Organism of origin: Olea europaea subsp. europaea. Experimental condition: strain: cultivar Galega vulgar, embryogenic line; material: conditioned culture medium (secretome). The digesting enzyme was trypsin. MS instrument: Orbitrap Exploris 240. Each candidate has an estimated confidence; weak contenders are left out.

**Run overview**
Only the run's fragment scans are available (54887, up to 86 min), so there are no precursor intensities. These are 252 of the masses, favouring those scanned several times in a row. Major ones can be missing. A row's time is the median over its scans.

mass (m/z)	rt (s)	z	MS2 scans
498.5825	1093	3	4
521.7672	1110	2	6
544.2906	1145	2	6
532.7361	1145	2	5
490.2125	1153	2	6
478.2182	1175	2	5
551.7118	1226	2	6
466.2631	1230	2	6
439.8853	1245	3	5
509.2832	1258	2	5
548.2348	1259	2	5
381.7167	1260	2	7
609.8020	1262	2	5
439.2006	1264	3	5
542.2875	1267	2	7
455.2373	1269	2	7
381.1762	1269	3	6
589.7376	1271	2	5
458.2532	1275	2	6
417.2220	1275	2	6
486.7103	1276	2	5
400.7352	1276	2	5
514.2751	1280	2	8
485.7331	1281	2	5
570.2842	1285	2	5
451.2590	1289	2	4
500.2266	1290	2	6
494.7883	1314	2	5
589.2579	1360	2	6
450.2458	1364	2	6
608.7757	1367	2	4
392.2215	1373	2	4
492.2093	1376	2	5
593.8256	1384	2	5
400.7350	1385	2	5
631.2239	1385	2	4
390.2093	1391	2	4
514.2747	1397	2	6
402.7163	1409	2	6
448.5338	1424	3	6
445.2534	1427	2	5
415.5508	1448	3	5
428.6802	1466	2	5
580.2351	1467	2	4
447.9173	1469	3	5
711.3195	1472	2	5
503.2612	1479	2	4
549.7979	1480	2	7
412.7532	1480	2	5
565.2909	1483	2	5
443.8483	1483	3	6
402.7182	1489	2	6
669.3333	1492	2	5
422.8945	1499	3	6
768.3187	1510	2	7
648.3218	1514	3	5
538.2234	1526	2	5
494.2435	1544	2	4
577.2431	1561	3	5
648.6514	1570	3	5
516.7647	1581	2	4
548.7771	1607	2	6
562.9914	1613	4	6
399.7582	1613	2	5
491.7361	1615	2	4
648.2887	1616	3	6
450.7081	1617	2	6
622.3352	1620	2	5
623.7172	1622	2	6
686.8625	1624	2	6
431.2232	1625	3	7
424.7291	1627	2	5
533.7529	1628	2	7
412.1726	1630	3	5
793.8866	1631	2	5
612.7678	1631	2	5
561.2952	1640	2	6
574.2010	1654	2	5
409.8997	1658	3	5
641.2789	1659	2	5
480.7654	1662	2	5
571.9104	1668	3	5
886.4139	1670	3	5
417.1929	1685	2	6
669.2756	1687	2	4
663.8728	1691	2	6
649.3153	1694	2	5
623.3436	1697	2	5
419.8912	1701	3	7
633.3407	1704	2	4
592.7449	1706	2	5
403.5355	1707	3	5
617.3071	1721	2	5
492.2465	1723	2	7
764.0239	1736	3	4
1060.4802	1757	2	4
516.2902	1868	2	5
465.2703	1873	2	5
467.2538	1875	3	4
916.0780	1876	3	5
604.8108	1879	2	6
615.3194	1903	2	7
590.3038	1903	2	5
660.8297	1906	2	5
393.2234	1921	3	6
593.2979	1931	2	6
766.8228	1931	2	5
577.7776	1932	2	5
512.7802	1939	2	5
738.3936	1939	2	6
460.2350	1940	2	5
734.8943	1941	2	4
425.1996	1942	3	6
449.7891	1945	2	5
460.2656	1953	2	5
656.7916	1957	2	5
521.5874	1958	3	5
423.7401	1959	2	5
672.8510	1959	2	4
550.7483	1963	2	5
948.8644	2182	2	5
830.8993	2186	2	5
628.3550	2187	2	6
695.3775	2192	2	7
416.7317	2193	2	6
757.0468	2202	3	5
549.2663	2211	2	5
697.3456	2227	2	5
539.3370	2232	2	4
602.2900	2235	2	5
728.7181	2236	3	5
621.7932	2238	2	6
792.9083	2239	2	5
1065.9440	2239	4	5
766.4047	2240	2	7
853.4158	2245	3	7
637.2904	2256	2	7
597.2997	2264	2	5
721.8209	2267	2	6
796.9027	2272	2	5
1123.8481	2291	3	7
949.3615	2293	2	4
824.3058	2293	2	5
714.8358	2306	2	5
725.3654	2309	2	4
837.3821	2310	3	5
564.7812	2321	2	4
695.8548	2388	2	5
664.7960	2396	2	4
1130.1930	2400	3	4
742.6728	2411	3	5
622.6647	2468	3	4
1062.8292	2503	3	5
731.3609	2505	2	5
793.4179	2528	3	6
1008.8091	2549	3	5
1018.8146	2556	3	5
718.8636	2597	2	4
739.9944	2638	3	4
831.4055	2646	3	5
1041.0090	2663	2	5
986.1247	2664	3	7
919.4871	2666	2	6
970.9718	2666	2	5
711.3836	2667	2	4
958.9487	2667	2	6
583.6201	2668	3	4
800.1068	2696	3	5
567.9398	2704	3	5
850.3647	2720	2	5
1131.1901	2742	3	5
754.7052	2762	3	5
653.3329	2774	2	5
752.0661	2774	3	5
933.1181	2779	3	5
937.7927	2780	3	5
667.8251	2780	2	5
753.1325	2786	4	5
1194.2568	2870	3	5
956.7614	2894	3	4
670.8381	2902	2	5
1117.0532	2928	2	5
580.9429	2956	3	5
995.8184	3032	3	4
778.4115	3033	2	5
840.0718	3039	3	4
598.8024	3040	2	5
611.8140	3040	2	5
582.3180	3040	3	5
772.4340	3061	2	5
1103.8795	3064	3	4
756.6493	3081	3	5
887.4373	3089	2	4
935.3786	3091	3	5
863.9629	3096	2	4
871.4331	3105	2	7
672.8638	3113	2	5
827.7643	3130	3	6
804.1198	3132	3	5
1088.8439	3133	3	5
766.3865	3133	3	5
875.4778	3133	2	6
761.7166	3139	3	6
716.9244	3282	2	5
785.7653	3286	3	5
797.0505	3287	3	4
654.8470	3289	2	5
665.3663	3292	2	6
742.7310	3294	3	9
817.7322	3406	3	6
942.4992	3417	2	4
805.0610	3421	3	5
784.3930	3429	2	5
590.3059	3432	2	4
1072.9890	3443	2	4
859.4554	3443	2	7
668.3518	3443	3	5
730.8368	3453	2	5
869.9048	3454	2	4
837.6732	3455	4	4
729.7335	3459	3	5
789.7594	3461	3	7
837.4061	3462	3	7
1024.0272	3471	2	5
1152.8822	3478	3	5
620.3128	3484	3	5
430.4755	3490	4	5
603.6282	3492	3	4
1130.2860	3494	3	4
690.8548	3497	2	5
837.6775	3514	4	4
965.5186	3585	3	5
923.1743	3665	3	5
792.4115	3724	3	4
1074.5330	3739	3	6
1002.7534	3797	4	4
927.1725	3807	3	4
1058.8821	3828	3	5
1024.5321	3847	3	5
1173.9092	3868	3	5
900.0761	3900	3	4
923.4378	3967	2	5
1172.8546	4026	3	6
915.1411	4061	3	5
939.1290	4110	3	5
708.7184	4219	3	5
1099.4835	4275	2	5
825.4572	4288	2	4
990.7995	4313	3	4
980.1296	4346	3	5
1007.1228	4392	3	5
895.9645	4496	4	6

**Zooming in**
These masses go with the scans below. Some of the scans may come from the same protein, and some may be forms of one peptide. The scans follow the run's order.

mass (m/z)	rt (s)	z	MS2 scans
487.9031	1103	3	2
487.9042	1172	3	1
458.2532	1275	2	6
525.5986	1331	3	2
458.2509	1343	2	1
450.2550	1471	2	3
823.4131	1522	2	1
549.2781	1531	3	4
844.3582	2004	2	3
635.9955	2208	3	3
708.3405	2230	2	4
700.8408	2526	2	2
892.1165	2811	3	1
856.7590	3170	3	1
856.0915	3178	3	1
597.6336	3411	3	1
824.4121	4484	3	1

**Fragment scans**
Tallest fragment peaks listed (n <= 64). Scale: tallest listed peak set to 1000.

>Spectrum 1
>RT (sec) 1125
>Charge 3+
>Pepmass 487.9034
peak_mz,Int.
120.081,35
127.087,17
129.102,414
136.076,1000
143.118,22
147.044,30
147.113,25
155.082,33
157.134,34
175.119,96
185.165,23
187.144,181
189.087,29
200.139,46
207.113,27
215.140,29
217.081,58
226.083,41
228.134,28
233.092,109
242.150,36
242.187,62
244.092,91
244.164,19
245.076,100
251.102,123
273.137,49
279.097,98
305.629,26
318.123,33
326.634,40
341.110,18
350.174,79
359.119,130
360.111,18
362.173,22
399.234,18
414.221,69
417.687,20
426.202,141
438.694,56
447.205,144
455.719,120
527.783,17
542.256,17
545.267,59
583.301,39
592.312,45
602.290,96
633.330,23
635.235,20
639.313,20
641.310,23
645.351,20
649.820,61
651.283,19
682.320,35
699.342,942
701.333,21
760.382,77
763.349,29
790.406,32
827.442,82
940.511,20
Fragment assignments: immonium Y at 136.08, y7 at 699.34, internal DEN at 359.12, a2 at 251.10, internal DE at 245.08, b2 at 279.10, y1 at 175.12, y6 at 602.29, internal EN at 244.09, y8 at 827.44, y7++ at 350.17, y8++ at 414.22, internal LK at 242.19, y12++ at 649.82, y5 at 545.27, internal SE at 217.08, y5++ at 273.14, internal NL-CO at 200.14, y11++ at 592.31, internal EN-H2O at 226.08, y11-H2O++ at 583.30, y7-NH3 at 682.32, internal PG at 155.08, internal SE-CO at 189.09, internal NL at 228.13, y12-NH3++ at 641.31, y9 at 940.51, internal DEN-H2O at 341.11, y10++ at 527.78, internal PG-CO at 127.09
Proposed peptides: {"YDENLKPGPGSER": 0.99}

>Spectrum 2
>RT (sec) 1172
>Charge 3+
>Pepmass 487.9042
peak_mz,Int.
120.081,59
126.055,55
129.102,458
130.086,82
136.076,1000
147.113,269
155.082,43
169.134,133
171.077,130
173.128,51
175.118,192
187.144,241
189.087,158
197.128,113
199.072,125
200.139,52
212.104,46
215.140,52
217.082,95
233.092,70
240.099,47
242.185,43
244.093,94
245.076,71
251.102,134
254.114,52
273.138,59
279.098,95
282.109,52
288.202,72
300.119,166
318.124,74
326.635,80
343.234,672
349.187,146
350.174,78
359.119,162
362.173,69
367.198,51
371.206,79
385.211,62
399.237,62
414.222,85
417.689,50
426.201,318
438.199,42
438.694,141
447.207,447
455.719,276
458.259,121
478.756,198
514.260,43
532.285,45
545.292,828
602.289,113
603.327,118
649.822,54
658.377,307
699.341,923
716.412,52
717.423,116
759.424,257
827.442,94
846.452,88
The same precursor as scan 1. Shared peaks include scan 1's y1, y5++, y6, y7, y7++, y8, y8++ and y12++.
Fragment assignments: immonium Y at 136.08, y7 at 699.34, y1 at 175.12, internal DEN at 359.12, a2 at 251.10, y6 at 602.29, b2 at 279.10, y8 at 827.44, y8++ at 414.22, y7++ at 350.17, y5++ at 273.14, y12++ at 649.82, internal GPG at 212.10
Proposed peptides: {"YDENLKPGPGSER": 0.99}

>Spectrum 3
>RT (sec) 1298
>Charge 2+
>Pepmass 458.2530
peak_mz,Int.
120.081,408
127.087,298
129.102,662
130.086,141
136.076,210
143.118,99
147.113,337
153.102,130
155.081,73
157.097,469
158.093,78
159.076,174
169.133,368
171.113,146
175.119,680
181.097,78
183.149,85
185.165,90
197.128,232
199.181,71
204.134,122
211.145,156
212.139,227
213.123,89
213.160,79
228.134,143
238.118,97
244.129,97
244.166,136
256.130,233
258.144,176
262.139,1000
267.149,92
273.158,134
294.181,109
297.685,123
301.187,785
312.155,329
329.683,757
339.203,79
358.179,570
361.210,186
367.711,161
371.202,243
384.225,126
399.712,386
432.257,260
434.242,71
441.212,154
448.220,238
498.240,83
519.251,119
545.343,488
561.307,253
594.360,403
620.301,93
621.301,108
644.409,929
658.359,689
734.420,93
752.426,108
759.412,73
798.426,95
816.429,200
Fragment assignments: y3 at 301.19, y6++ at 329.68, y6 at 658.36, a2 at 129.10, internal PLM(ox) at 358.18, b2 at 157.10, y6-CH4SO at 594.36, y8-H2O++ at 399.71, y1 at 147.11, y5 at 561.31, y7-H2O++ at 371.20, y4 at 448.22, internal GTP at 256.13, y8 at 816.43, b3 at 258.14, y1-NH3 at 130.09, y4-CH4SO at 384.23, y6-CH4SO++ at 297.69, y2 at 204.13, y8-CH4SO at 752.43, internal GTP-H2O at 238.12, y7 at 759.41
Proposed peptides: {"VGTPLM(ox)PGK": 0.99}

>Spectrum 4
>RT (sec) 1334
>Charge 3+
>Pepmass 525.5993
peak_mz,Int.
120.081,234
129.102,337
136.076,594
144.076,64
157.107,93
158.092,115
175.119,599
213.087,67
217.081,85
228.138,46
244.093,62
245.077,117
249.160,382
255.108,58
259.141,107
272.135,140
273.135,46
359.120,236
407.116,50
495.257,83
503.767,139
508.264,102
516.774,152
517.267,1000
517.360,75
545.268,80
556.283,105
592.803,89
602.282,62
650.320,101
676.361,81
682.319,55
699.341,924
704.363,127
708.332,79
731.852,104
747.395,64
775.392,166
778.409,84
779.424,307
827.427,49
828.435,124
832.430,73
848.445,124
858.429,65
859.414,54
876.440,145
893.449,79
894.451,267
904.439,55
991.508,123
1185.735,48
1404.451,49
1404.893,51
Against scan 2, this peptide measures about 113.09 Da heavier. Shared peaks include that scan's y1, y5++, y6, y7 and y8.
Fragment assignments: y7 at 699.34, y1 at 175.12, immonium Y at 136.08, a2 at 249.16, internal DEN at 359.12, b7 at 876.44, a7 at 848.45, y1-NH3 at 158.09, b2-H2O at 259.14, y1-H2O at 157.11, b11++ at 592.80, y5 at 545.27, b7-H2O at 858.43, y6 at 602.28, y7-NH3 at 682.32, b7-NH3 at 859.41, y8 at 827.43, y5++ at 273.14
Proposed peptides: {"LYDENLKPGPGSER": 0.90}

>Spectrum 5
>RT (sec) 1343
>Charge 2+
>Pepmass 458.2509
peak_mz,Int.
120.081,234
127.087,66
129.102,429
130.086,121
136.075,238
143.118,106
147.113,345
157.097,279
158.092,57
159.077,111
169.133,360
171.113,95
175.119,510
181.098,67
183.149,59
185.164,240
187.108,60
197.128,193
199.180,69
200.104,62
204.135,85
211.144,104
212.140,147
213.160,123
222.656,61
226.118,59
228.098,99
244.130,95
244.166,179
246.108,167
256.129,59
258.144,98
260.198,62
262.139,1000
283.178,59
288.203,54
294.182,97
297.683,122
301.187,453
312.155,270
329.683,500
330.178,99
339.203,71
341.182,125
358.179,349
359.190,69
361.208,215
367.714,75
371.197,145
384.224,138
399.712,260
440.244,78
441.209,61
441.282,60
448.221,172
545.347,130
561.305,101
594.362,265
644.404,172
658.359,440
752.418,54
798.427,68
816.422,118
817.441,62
Same precursor as scan 3. The peaks in common include scan 3's y1, y2, y3, y4, y5, y6, y6++ and y8.
Fragment assignments: y6++ at 329.68, y3 at 301.19, y6 at 658.36, a2 at 129.10, internal PLM(ox) at 358.18, y1 at 147.11, b2 at 157.10, y6-CH4SO at 594.36, y8-H2O++ at 399.71, y4 at 448.22, y4-CH4SO at 384.22, y6-CH4SO++ at 297.68, y1-NH3 at 130.09, y8 at 816.42, y5 at 561.31, b3 at 258.14, y2 at 204.14, y2-NH3 at 187.11, y3-H2O at 283.18, internal GTP at 256.13
Proposed peptides: {"VGTPLM(ox)PGK": 0.99}

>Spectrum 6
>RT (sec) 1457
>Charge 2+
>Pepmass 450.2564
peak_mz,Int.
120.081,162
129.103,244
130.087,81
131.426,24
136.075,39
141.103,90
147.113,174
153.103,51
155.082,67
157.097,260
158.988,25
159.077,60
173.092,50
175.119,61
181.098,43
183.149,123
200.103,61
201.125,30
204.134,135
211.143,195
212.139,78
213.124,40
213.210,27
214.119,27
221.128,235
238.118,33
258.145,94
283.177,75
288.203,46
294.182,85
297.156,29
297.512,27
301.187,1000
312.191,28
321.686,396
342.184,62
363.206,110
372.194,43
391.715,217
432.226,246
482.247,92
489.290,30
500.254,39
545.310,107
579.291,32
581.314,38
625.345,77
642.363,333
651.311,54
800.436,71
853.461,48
Against scan 5, the neutral mass is about 15.99 Da lighter. The peaks in common include scan 5's b2, b3, y1, y2 and y3. Shifted by that mass, divided by the ion's charge: that scan's y4 to 432.23, y5 to 545.31, y6 to 642.36, y6++ to 321.69, y8 to 800.44.
Fragment assignments: y3 at 301.19, y6++ at 321.69, y6 at 642.36, b2 at 157.10, y4 at 432.23, a2 at 129.10, y8-H2O++ at 391.72, internal PL at 211.14, y1 at 147.11, y2 at 204.13, internal PL-CO at 183.15, y7-H2O++ at 363.21, y5 at 545.31, b3 at 258.15, internal TPL-H2O at 294.18, y1-NH3 at 130.09, y3-H2O at 283.18, y8 at 800.44, internal PG at 155.08, internal PLM at 342.18, internal GT at 159.08, b6-H2O at 581.31, internal TPL at 312.19
Proposed peptides: {"VGTPLMPGK": 0.99}

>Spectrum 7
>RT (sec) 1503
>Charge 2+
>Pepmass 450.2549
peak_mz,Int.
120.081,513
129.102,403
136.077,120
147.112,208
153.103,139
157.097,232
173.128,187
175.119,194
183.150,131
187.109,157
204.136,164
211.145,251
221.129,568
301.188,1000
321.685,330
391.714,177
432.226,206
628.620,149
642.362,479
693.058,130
Same precursor as scan 6. The peaks in common include that scan's b2, y1, y2, y3, y4, y6 and y6++.
Fragment assignments: y3 at 301.19, y6 at 642.36, a2 at 129.10, y6++ at 321.69, internal PL at 211.15, b2 at 157.10, y1 at 147.11, y4 at 432.23, y8-H2O++ at 391.71, y2 at 204.14, y2-NH3 at 187.11, internal PL-CO at 183.15
Proposed peptides: {"VGTPLMPGK": 0.99}

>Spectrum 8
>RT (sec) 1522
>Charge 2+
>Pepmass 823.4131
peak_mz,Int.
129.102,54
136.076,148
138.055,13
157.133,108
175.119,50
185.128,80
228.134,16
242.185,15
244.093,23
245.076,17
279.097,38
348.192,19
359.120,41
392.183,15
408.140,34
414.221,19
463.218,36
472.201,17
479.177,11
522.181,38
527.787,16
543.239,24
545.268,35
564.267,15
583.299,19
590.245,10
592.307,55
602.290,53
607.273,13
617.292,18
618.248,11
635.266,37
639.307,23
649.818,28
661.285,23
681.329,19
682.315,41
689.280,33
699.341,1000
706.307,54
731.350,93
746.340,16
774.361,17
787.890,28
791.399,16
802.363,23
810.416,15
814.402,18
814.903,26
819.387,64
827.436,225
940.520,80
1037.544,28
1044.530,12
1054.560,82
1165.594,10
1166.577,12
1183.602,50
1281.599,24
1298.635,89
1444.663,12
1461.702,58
Compared with scan 4, this peptide measures about 71.04 Da heavier. Shared peaks include that scan's y1, y5, y6, y7 and y8.
Fragment assignments: y7 at 699.34, y8 at 827.44, immonium Y at 136.08, a2 at 157.13, y13++ at 731.35, y12 at 1298.64, y10 at 1054.56, y9 at 940.52, b2 at 185.13, b7 at 819.39, y13 at 1461.70, y11++ at 592.31, b6 at 706.31, y6 at 602.29, y11 at 1183.60, y1 at 175.12, y7-NH3 at 682.32, internal DEN at 359.12, internal YDEN at 522.18, internal YD at 279.10, b4 at 463.22, y5 at 545.27, internal YDE at 408.14, b6-NH3 at 689.28, y12++ at 649.82, y14++ at 787.89, y10-NH3 at 1037.54, precursor-NH3++ at 814.90, y12-NH3 at 1281.60, b7-NH3 at 802.36, internal EN at 244.09, y11-H2O++ at 583.30, b3 at 348.19, y7-H2O at 681.33, y8++ at 414.22, precursor-H2O++ at 814.40, internal DENL at 472.20, internal DE at 245.08, internal NL at 228.13, y10++ at 527.79, internal LK at 242.19, internal LYD at 392.18, y8-NH3 at 810.42, y13-NH3 at 1444.66, b9 at 1044.53, y11-NH3 at 1166.58, y11-H2O at 1165.59
Proposed peptides: {"ALYDENLKPGPGSER": 0.99}

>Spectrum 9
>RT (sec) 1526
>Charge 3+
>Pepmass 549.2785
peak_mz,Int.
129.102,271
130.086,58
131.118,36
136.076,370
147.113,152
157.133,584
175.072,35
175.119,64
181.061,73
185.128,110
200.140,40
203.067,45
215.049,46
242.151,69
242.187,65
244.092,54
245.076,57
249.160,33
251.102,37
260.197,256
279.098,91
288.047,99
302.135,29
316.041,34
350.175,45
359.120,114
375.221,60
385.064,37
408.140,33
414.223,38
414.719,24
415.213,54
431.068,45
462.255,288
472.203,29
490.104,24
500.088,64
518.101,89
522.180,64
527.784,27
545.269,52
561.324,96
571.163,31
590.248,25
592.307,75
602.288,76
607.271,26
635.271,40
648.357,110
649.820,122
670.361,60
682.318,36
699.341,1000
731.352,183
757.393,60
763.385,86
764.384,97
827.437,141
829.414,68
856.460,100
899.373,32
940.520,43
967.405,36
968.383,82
The same neutral mass as scan 8, in a different charge state and at about the same time. Recurring here: that scan's y7, y8, y8++, y9, y10++, y11++, y12++ and y13++.
Fragment assignments: y7 at 699.34, a2 at 157.13, immonium Y at 136.08, y9-NH3++ at 462.26, y13++ at 731.35, y8 at 827.44, y12++ at 649.82, internal DEN at 359.12, b2 at 185.13, internal YD at 279.10, y6 at 602.29, y11++ at 592.31, internal LK at 242.19, y1 at 175.12, internal YDEN at 522.18, internal DE at 245.08, internal EN at 244.09, y5 at 545.27, y7++ at 350.18, y9 at 940.52, y8++ at 414.22, internal YD-CO at 251.10, y7-NH3 at 682.32, internal YDE at 408.14, internal DENL at 472.20, y10++ at 527.78
Proposed peptides: {"ALYDENLKPGPGSER": 0.99}

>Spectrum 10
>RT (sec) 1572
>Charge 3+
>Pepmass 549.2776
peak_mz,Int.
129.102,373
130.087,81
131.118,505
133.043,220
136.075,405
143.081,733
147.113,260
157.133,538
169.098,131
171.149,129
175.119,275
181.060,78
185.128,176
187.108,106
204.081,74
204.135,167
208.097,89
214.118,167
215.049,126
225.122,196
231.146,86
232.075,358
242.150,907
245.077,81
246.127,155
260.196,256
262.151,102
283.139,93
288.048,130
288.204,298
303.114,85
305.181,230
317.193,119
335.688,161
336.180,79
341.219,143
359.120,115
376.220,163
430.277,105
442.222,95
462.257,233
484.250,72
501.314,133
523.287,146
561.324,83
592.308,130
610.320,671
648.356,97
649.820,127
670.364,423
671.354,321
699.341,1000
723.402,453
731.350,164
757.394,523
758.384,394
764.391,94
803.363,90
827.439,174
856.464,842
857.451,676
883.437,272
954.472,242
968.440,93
Same neutral mass as scan 8, at another charge. Recurring here: that scan's b2, y1, y7, y8, y11++, y12++ and y13++.
Fragment assignments: y7 at 699.34, a2 at 157.13, immonium Y at 136.08, y1 at 175.12, b2 at 185.13, y8 at 827.44, y13++ at 731.35, y11++ at 592.31, y12++ at 649.82, internal DEN at 359.12
Proposed peptides: {"ALYDENLKPGPGSER": 0.90}

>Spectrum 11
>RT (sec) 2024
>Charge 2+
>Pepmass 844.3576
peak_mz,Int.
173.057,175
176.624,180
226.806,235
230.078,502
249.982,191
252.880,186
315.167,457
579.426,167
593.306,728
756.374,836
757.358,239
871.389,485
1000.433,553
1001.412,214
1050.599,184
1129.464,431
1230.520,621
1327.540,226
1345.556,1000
Fragment assignments: y12 at 1345.56, b2 at 230.08, a3 at 315.17, y10 at 1129.46, y12-H2O at 1327.54
Proposed peptides: {"NDLESFSGC(cam)LDGM(ox)AR": 0.60}

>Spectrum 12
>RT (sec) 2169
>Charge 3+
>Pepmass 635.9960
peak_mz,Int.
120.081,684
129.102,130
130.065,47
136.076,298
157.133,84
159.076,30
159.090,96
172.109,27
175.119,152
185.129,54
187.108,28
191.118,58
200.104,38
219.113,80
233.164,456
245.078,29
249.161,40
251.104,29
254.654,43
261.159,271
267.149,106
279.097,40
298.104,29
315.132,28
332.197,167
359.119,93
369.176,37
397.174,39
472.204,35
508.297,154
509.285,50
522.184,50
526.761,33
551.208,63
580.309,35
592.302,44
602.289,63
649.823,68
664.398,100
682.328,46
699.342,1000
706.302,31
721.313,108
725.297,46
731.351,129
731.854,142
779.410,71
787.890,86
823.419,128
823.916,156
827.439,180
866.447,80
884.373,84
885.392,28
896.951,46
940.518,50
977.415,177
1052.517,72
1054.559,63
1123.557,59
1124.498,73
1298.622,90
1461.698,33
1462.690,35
Compared with scan 9, this peptide measures about 260.15 Da heavier. The peaks in common include that scan's y1, y6, y7, y8, y9, y11++, y12++ and y13++.
Fragment assignments: y7 at 699.34, immonium F at 120.08, a2 at 233.16, immonium Y at 136.08, b2 at 261.16, y8 at 827.44, b3 at 332.20, y15++ M+1 at 823.92, y1 at 175.12, y13++ M+1 at 731.85, y13++ at 731.35, y15++ at 823.42, internal DEN at 359.12, y12 at 1298.62, y14++ at 787.89, internal AL-CO at 157.13, b16++ at 866.45, internal FA at 219.11, y12++ at 649.82, y10 at 1054.56, y6 at 602.29, internal FA-CO at 191.12, internal AL at 185.13, y9 at 940.52, internal YDEN at 522.18, y7-NH3 at 682.33, y16++ at 896.95, y11++ at 592.30, internal YD at 279.10, internal DENL at 472.20, y13 M+1 at 1462.69, y13 at 1461.70, internal DE at 245.08, internal YD-CO at 251.10
Proposed peptides: {"IFALYDENLKPGPGSER": 0.99}

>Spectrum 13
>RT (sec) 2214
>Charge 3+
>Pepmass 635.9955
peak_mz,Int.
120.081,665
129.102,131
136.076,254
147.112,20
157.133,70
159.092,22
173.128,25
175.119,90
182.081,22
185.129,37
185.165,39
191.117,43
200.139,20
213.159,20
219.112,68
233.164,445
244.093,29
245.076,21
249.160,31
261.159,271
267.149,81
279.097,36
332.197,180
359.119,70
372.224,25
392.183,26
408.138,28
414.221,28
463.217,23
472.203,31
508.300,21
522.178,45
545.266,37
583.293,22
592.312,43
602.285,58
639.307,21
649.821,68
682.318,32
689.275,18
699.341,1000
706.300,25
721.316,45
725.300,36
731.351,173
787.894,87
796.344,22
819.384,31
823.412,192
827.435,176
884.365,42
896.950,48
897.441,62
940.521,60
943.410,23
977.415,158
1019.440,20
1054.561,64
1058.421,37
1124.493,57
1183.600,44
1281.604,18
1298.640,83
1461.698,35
The same precursor as scan 12. Shared peaks include that scan's y11++, y12, y12++, y13, y13++, y14++, y15++ and y16++.
Fragment assignments: y7 at 699.34, immonium F at 120.08, a2 at 233.16, b2 at 261.16, immonium Y at 136.08, y15++ at 823.41, b3 at 332.20, y8 at 827.44, y13++ at 731.35, y1 at 175.12, y14++ at 787.89, y12 at 1298.64, internal DEN at 359.12, internal AL-CO at 157.13, y12++ at 649.82, internal FA at 219.11, y10 at 1054.56, y9 at 940.52, y6 at 602.29, y16++ at 896.95, internal YDEN at 522.18, y11 at 1183.60, y11++ at 592.31, internal FA-CO at 191.12, y5 at 545.27, internal AL at 185.13, internal YD at 279.10, y13 at 1461.70, y7-NH3 at 682.32, internal DENL at 472.20, internal EN at 244.09, internal YDE at 408.14, y8++ at 414.22, internal LYD at 392.18, internal ALYD at 463.22, internal DE at 245.08, y12-NH3 at 1281.60
Proposed peptides: {"IFALYDENLKPGPGSER": 0.99}

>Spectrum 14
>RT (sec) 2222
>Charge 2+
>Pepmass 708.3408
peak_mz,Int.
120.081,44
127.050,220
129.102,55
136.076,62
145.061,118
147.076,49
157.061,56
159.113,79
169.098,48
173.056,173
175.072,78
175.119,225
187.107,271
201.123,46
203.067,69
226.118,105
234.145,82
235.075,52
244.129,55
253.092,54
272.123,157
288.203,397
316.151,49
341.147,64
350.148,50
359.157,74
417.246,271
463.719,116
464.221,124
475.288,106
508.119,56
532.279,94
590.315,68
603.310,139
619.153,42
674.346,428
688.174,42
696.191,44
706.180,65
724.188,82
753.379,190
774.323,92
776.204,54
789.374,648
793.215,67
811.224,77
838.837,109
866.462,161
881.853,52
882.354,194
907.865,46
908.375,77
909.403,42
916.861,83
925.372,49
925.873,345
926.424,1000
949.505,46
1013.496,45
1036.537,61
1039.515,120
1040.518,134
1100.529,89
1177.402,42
Fragment assignments: y7 at 753.38, y8 at 866.46, y5 at 475.29, y10 at 1100.53, y2 at 234.15, a2 at 175.07, b2 at 203.07, y6 at 590.32, immonium Y at 136.08, y10-CH4SO at 1036.54, y1-H2O at 129.10, b3 at 316.15, y9-CH4SO at 949.51, y9 at 1013.50
Proposed peptides: {"SDLSM(ox)IYDAGLSK": 0.90}

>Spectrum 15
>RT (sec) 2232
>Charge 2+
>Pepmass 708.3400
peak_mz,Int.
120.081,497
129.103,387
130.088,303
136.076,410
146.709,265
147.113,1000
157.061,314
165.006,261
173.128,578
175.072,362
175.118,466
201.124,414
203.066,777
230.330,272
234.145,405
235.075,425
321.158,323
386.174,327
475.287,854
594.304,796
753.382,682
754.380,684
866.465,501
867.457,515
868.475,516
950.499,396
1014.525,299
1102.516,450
Same precursor as scan 14 and at about the same time. Shared peaks include that scan's b2, y2, y5, y7 and y8.
Fragment assignments: y1 at 147.11, y5 at 475.29, b2 at 203.07, y7 at 753.38, y8 at 866.47, immonium Y at 136.08, y2 at 234.15, y1-H2O at 129.10, a2 at 175.07, y1-NH3 at 130.09
Proposed peptides: {"SDLSM(ox)IYDAGLSK": 0.99}

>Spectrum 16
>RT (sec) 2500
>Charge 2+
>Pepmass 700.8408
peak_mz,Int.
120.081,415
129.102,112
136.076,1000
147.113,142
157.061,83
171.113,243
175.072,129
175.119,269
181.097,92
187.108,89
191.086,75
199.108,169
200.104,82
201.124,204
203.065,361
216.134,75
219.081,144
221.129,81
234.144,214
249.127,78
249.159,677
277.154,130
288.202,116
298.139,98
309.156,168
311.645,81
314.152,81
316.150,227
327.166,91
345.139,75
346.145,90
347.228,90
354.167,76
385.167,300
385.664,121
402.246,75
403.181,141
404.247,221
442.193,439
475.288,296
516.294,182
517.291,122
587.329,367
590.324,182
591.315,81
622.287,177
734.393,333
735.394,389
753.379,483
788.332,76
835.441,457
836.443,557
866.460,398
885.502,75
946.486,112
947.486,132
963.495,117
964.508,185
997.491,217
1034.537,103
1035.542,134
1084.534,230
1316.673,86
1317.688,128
Fragment assignments: immonium Y at 136.08, y7 at 753.38, y8 at 866.46, b2 at 203.07, b4-H2O at 385.17, y5 at 475.29, y10 at 1084.53, b3 at 316.15, y4 at 404.25, y9 at 997.49, y2 at 234.14, y6 at 590.32, y1 at 147.11, b4 at 403.18, a2 at 175.07, y1-H2O at 129.10, b3-H2O at 298.14, y3 at 347.23, y2-H2O at 216.13
Proposed peptides: {"SDLSMIYDAGLSK via the M+1 peak": 0.99}

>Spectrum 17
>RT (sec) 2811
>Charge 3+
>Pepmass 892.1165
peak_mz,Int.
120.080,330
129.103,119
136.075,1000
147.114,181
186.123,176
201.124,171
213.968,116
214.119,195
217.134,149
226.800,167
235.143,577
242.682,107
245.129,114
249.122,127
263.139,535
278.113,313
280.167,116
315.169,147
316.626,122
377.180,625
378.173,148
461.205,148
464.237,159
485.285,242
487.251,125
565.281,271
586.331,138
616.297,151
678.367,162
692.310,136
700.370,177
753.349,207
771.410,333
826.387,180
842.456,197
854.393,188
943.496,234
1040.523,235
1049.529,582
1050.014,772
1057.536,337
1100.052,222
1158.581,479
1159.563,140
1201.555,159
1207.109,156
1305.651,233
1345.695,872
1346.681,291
Fragment assignments: immonium Y at 136.08, y13 at 1345.70, b3 at 377.18, y19++ at 1049.53, a2 at 235.14, b2 at 263.14, immonium F at 120.08, internal YN at 278.11, y5 at 565.28, y19-H2O++ at 1040.52, y20++ at 1100.05, internal NV at 214.12, y1 at 147.11, internal NV-CO at 186.12, internal VT at 201.12, y6 at 678.37, y4 at 464.24, y12-NH3++ at 616.30, internal NVT at 315.17, y1-H2O at 129.10, b2-H2O at 245.13
Proposed peptides: {"VYNVTPFLEEHPGGDEVLLTSTEK": 0.90}

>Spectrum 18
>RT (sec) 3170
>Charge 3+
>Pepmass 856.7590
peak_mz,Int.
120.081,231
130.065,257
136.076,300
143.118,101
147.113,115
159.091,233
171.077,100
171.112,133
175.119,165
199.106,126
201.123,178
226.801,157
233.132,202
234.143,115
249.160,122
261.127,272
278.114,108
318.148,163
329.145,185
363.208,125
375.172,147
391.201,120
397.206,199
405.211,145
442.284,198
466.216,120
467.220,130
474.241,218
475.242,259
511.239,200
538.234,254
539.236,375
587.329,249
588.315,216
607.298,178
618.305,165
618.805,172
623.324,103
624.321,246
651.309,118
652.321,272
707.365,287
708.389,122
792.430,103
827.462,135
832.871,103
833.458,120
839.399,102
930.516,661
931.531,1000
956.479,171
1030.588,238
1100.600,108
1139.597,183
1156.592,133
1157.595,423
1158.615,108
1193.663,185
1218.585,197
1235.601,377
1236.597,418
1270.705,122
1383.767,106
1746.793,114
Fragment assignments: y11 M+1 at 1236.60, y11 at 1235.60, immonium Y at 136.08, y6 at 707.37, immonium W at 159.09, y3 at 397.21, b11 at 1218.59, y11++ M+1 at 618.81, y11++ at 618.31, b3 at 405.21, y3++ at 199.11, a2 at 249.16, y2 at 234.14, y1 at 147.11
Proposed peptides: {"IYQVGDLDAWGIPTESNPNVYSK via the M+2 peak": 0.80}

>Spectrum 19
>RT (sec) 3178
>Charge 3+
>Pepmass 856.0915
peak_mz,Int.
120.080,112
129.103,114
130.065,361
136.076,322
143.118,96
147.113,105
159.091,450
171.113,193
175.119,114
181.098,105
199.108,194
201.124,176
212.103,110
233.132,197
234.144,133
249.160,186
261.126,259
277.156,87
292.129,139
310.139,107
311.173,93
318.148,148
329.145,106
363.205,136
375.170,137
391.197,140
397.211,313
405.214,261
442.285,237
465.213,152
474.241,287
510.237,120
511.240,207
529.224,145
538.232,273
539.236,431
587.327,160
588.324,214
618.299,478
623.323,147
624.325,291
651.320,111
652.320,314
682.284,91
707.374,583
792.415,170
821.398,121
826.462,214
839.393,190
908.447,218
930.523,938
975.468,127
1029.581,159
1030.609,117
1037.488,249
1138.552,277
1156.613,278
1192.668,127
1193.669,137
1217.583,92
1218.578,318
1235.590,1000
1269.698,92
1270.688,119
Fragment assignments: y11 at 1235.59, y6 at 707.37, y11++ at 618.30, immonium W at 159.09, immonium Y at 136.08, b11 at 1218.58, y3 at 397.21, b3 at 405.21, y9 at 1037.49, y8 at 908.45, y3++ at 199.11, a2 at 249.16, internal PTESN at 529.22, internal YQV at 391.20, y2 at 234.14, b9 at 975.47, y1-H2O at 129.10, y1 at 147.11, internal PNV at 311.17, y11-H2O at 1217.58, b2 at 277.16
Proposed peptides: {"IYQVGDLDAWGIPTESNPNVYSK": 0.99}

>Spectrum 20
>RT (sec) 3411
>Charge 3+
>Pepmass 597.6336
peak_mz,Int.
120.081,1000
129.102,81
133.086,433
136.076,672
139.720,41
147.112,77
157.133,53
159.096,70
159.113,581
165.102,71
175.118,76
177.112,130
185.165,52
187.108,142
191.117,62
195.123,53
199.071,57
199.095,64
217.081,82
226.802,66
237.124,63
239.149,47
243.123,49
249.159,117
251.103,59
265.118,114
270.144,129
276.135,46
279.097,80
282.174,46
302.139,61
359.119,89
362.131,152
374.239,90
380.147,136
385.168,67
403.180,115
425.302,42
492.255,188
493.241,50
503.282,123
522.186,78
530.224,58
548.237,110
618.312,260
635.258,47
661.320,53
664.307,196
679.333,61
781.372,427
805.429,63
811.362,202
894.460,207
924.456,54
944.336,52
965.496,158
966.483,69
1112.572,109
Fragment assignments: immonium F at 120.08, immonium Y at 136.08, a2 at 159.11, y6 at 781.37, y5 at 618.31, y7 at 894.46, y8 at 965.50, b2 at 187.11, internal DTY at 380.15, y4 at 503.28, b4 at 403.18, internal TY at 265.12, b5-H2O at 548.24, y9 at 1112.57, y3 at 374.24, internal DEN at 359.12, internal DT at 217.08, y1-H2O at 129.10, internal YD at 279.10, internal YDEN at 522.19, y1 at 147.11, b4-H2O at 385.17, internal TY-CO at 237.12, b6 at 679.33, b3 at 302.14, internal YD-CO at 251.10, internal DT-H2O at 199.07, b6-H2O at 661.32
Proposed peptides: {"SVDTYIFALYDENLK": 0.85, "SVDTYLFALYDENLK": 0.15}

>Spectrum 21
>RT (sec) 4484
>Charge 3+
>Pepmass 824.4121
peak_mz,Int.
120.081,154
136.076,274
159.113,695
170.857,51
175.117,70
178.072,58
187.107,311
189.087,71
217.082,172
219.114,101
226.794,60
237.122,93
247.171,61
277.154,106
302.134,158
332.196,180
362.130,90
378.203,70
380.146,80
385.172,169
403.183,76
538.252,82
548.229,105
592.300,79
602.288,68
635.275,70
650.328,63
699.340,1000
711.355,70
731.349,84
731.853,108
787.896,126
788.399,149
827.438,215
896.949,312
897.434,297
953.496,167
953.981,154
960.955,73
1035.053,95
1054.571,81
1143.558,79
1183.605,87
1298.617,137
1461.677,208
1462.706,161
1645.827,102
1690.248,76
Against scan 12, this peptide measures about 565.25 Da heavier. Recurring here: scan 12's y8, y10, y11++, y12, y13, y13++, y14++ and y16++. Moved by the same mass: scan 12's b3 to 897.43 (b8 here).
Fragment assignments: y7 at 699.34, a2 at 159.11, y16++ at 896.95, b2 at 187.11, b8 at 897.43, immonium Y at 136.08, y8 at 827.44, y13 at 1461.68, internal IFA at 332.20, internal DT at 217.08, b4-H2O at 385.17, y17++ at 953.50, b3 at 302.13, immonium F at 120.08, y14++ M+1 at 788.40, y12 at 1298.62, y14++ at 787.90, y13++ M+1 at 731.85, internal YI at 277.15, b5-H2O at 548.23, y15 at 1645.83, internal FA at 219.11, y11 at 1183.61, y13++ at 731.35, y10 at 1054.57, internal DTY at 380.15, y11++ at 592.30, b4 at 403.18, internal DT-CO at 189.09, internal TYI at 378.20, y1 at 175.12, y6 at 602.29
Proposed peptides: {"SVDTYIFALYDENLKPGPGSER": 0.99}

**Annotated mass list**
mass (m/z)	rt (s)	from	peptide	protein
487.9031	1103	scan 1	YDENLKPGPGSER	glucan endo-1,3-beta-D-glucosidase (A0A8S0Q9V1)
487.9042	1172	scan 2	YDENLKPGPGSER	glucan endo-1,3-beta-D-glucosidase (A0A8S0Q9V1)
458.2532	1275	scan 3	VGTPLM(ox)PGK	glucan endo-1,3-beta-D-glucosidase (A0A8S0Q9V1)
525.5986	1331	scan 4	LYDENLKPGPGSER	glucan endo-1,3-beta-D-glucosidase (A0A8S0Q9V1)
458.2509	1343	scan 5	VGTPLM(ox)PGK	glucan endo-1,3-beta-D-glucosidase (A0A8S0Q9V1)
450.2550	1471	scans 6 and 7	VGTPLMPGK	glucan endo-1,3-beta-D-glucosidase (A0A8S0Q9V1)
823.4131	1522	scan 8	ALYDENLKPGPGSER	glucan endo-1,3-beta-D-glucosidase (A0A8S0Q9V1)
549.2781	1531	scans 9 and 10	ALYDENLKPGPGSER	glucan endo-1,3-beta-D-glucosidase (A0A8S0Q9V1)
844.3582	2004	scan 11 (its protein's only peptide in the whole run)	NDLESFSGC(cam)LDGM(ox)AR (uncertain)	Synaptotagmin-3-like isoform X1 (A0A8S0SH29), if the peptide is right (rests on one peptide)
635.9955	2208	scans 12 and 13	IFALYDENLKPGPGSER	glucan endo-1,3-beta-D-glucosidase (A0A8S0Q9V1)
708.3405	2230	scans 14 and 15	SDLSM(ox)IYDAGLSK	glucan endo-1,3-beta-D-glucosidase (A0A8S0Q9V1)
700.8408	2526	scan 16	SDLSMIYDAGLSK via the M+1 peak	glucan endo-1,3-beta-D-glucosidase (A0A8S0Q9V1)
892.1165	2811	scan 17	VYNVTPFLEEHPGGDEVLLTSTEK	Cytochrome b5 (A0A8S0QCZ2)
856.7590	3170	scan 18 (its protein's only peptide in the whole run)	IYQVGDLDAWGIPTESNPNVYSK via the M+2 peak (uncertain)	Mavicyanin (A0A8S0TFT6), if the peptide is right (rests on one peptide)
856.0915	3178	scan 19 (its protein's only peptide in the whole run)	IYQVGDLDAWGIPTESNPNVYSK	Mavicyanin (A0A8S0TFT6) (rests on one peptide)
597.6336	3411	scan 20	SVDTYIFALYDENLK	glucan endo-1,3-beta-D-glucosidase (A0A8S0Q9V1)
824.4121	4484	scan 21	SVDTYIFALYDENLKPGPGSER	glucan endo-1,3-beta-D-glucosidase (A0A8S0Q9V1)

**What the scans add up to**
- Scans 1, 2, 3, 4, 5, 6, 7, 8, 9, 10, 12, 13, 14, 15, 16, 20 and 21: 8 peptides of glucan endo-1,3-beta-D-glucosidase (OLEA9_A035282, A0A8S0Q9V1). These scans cover residues 298-328 and 335-347 of its 440 residues.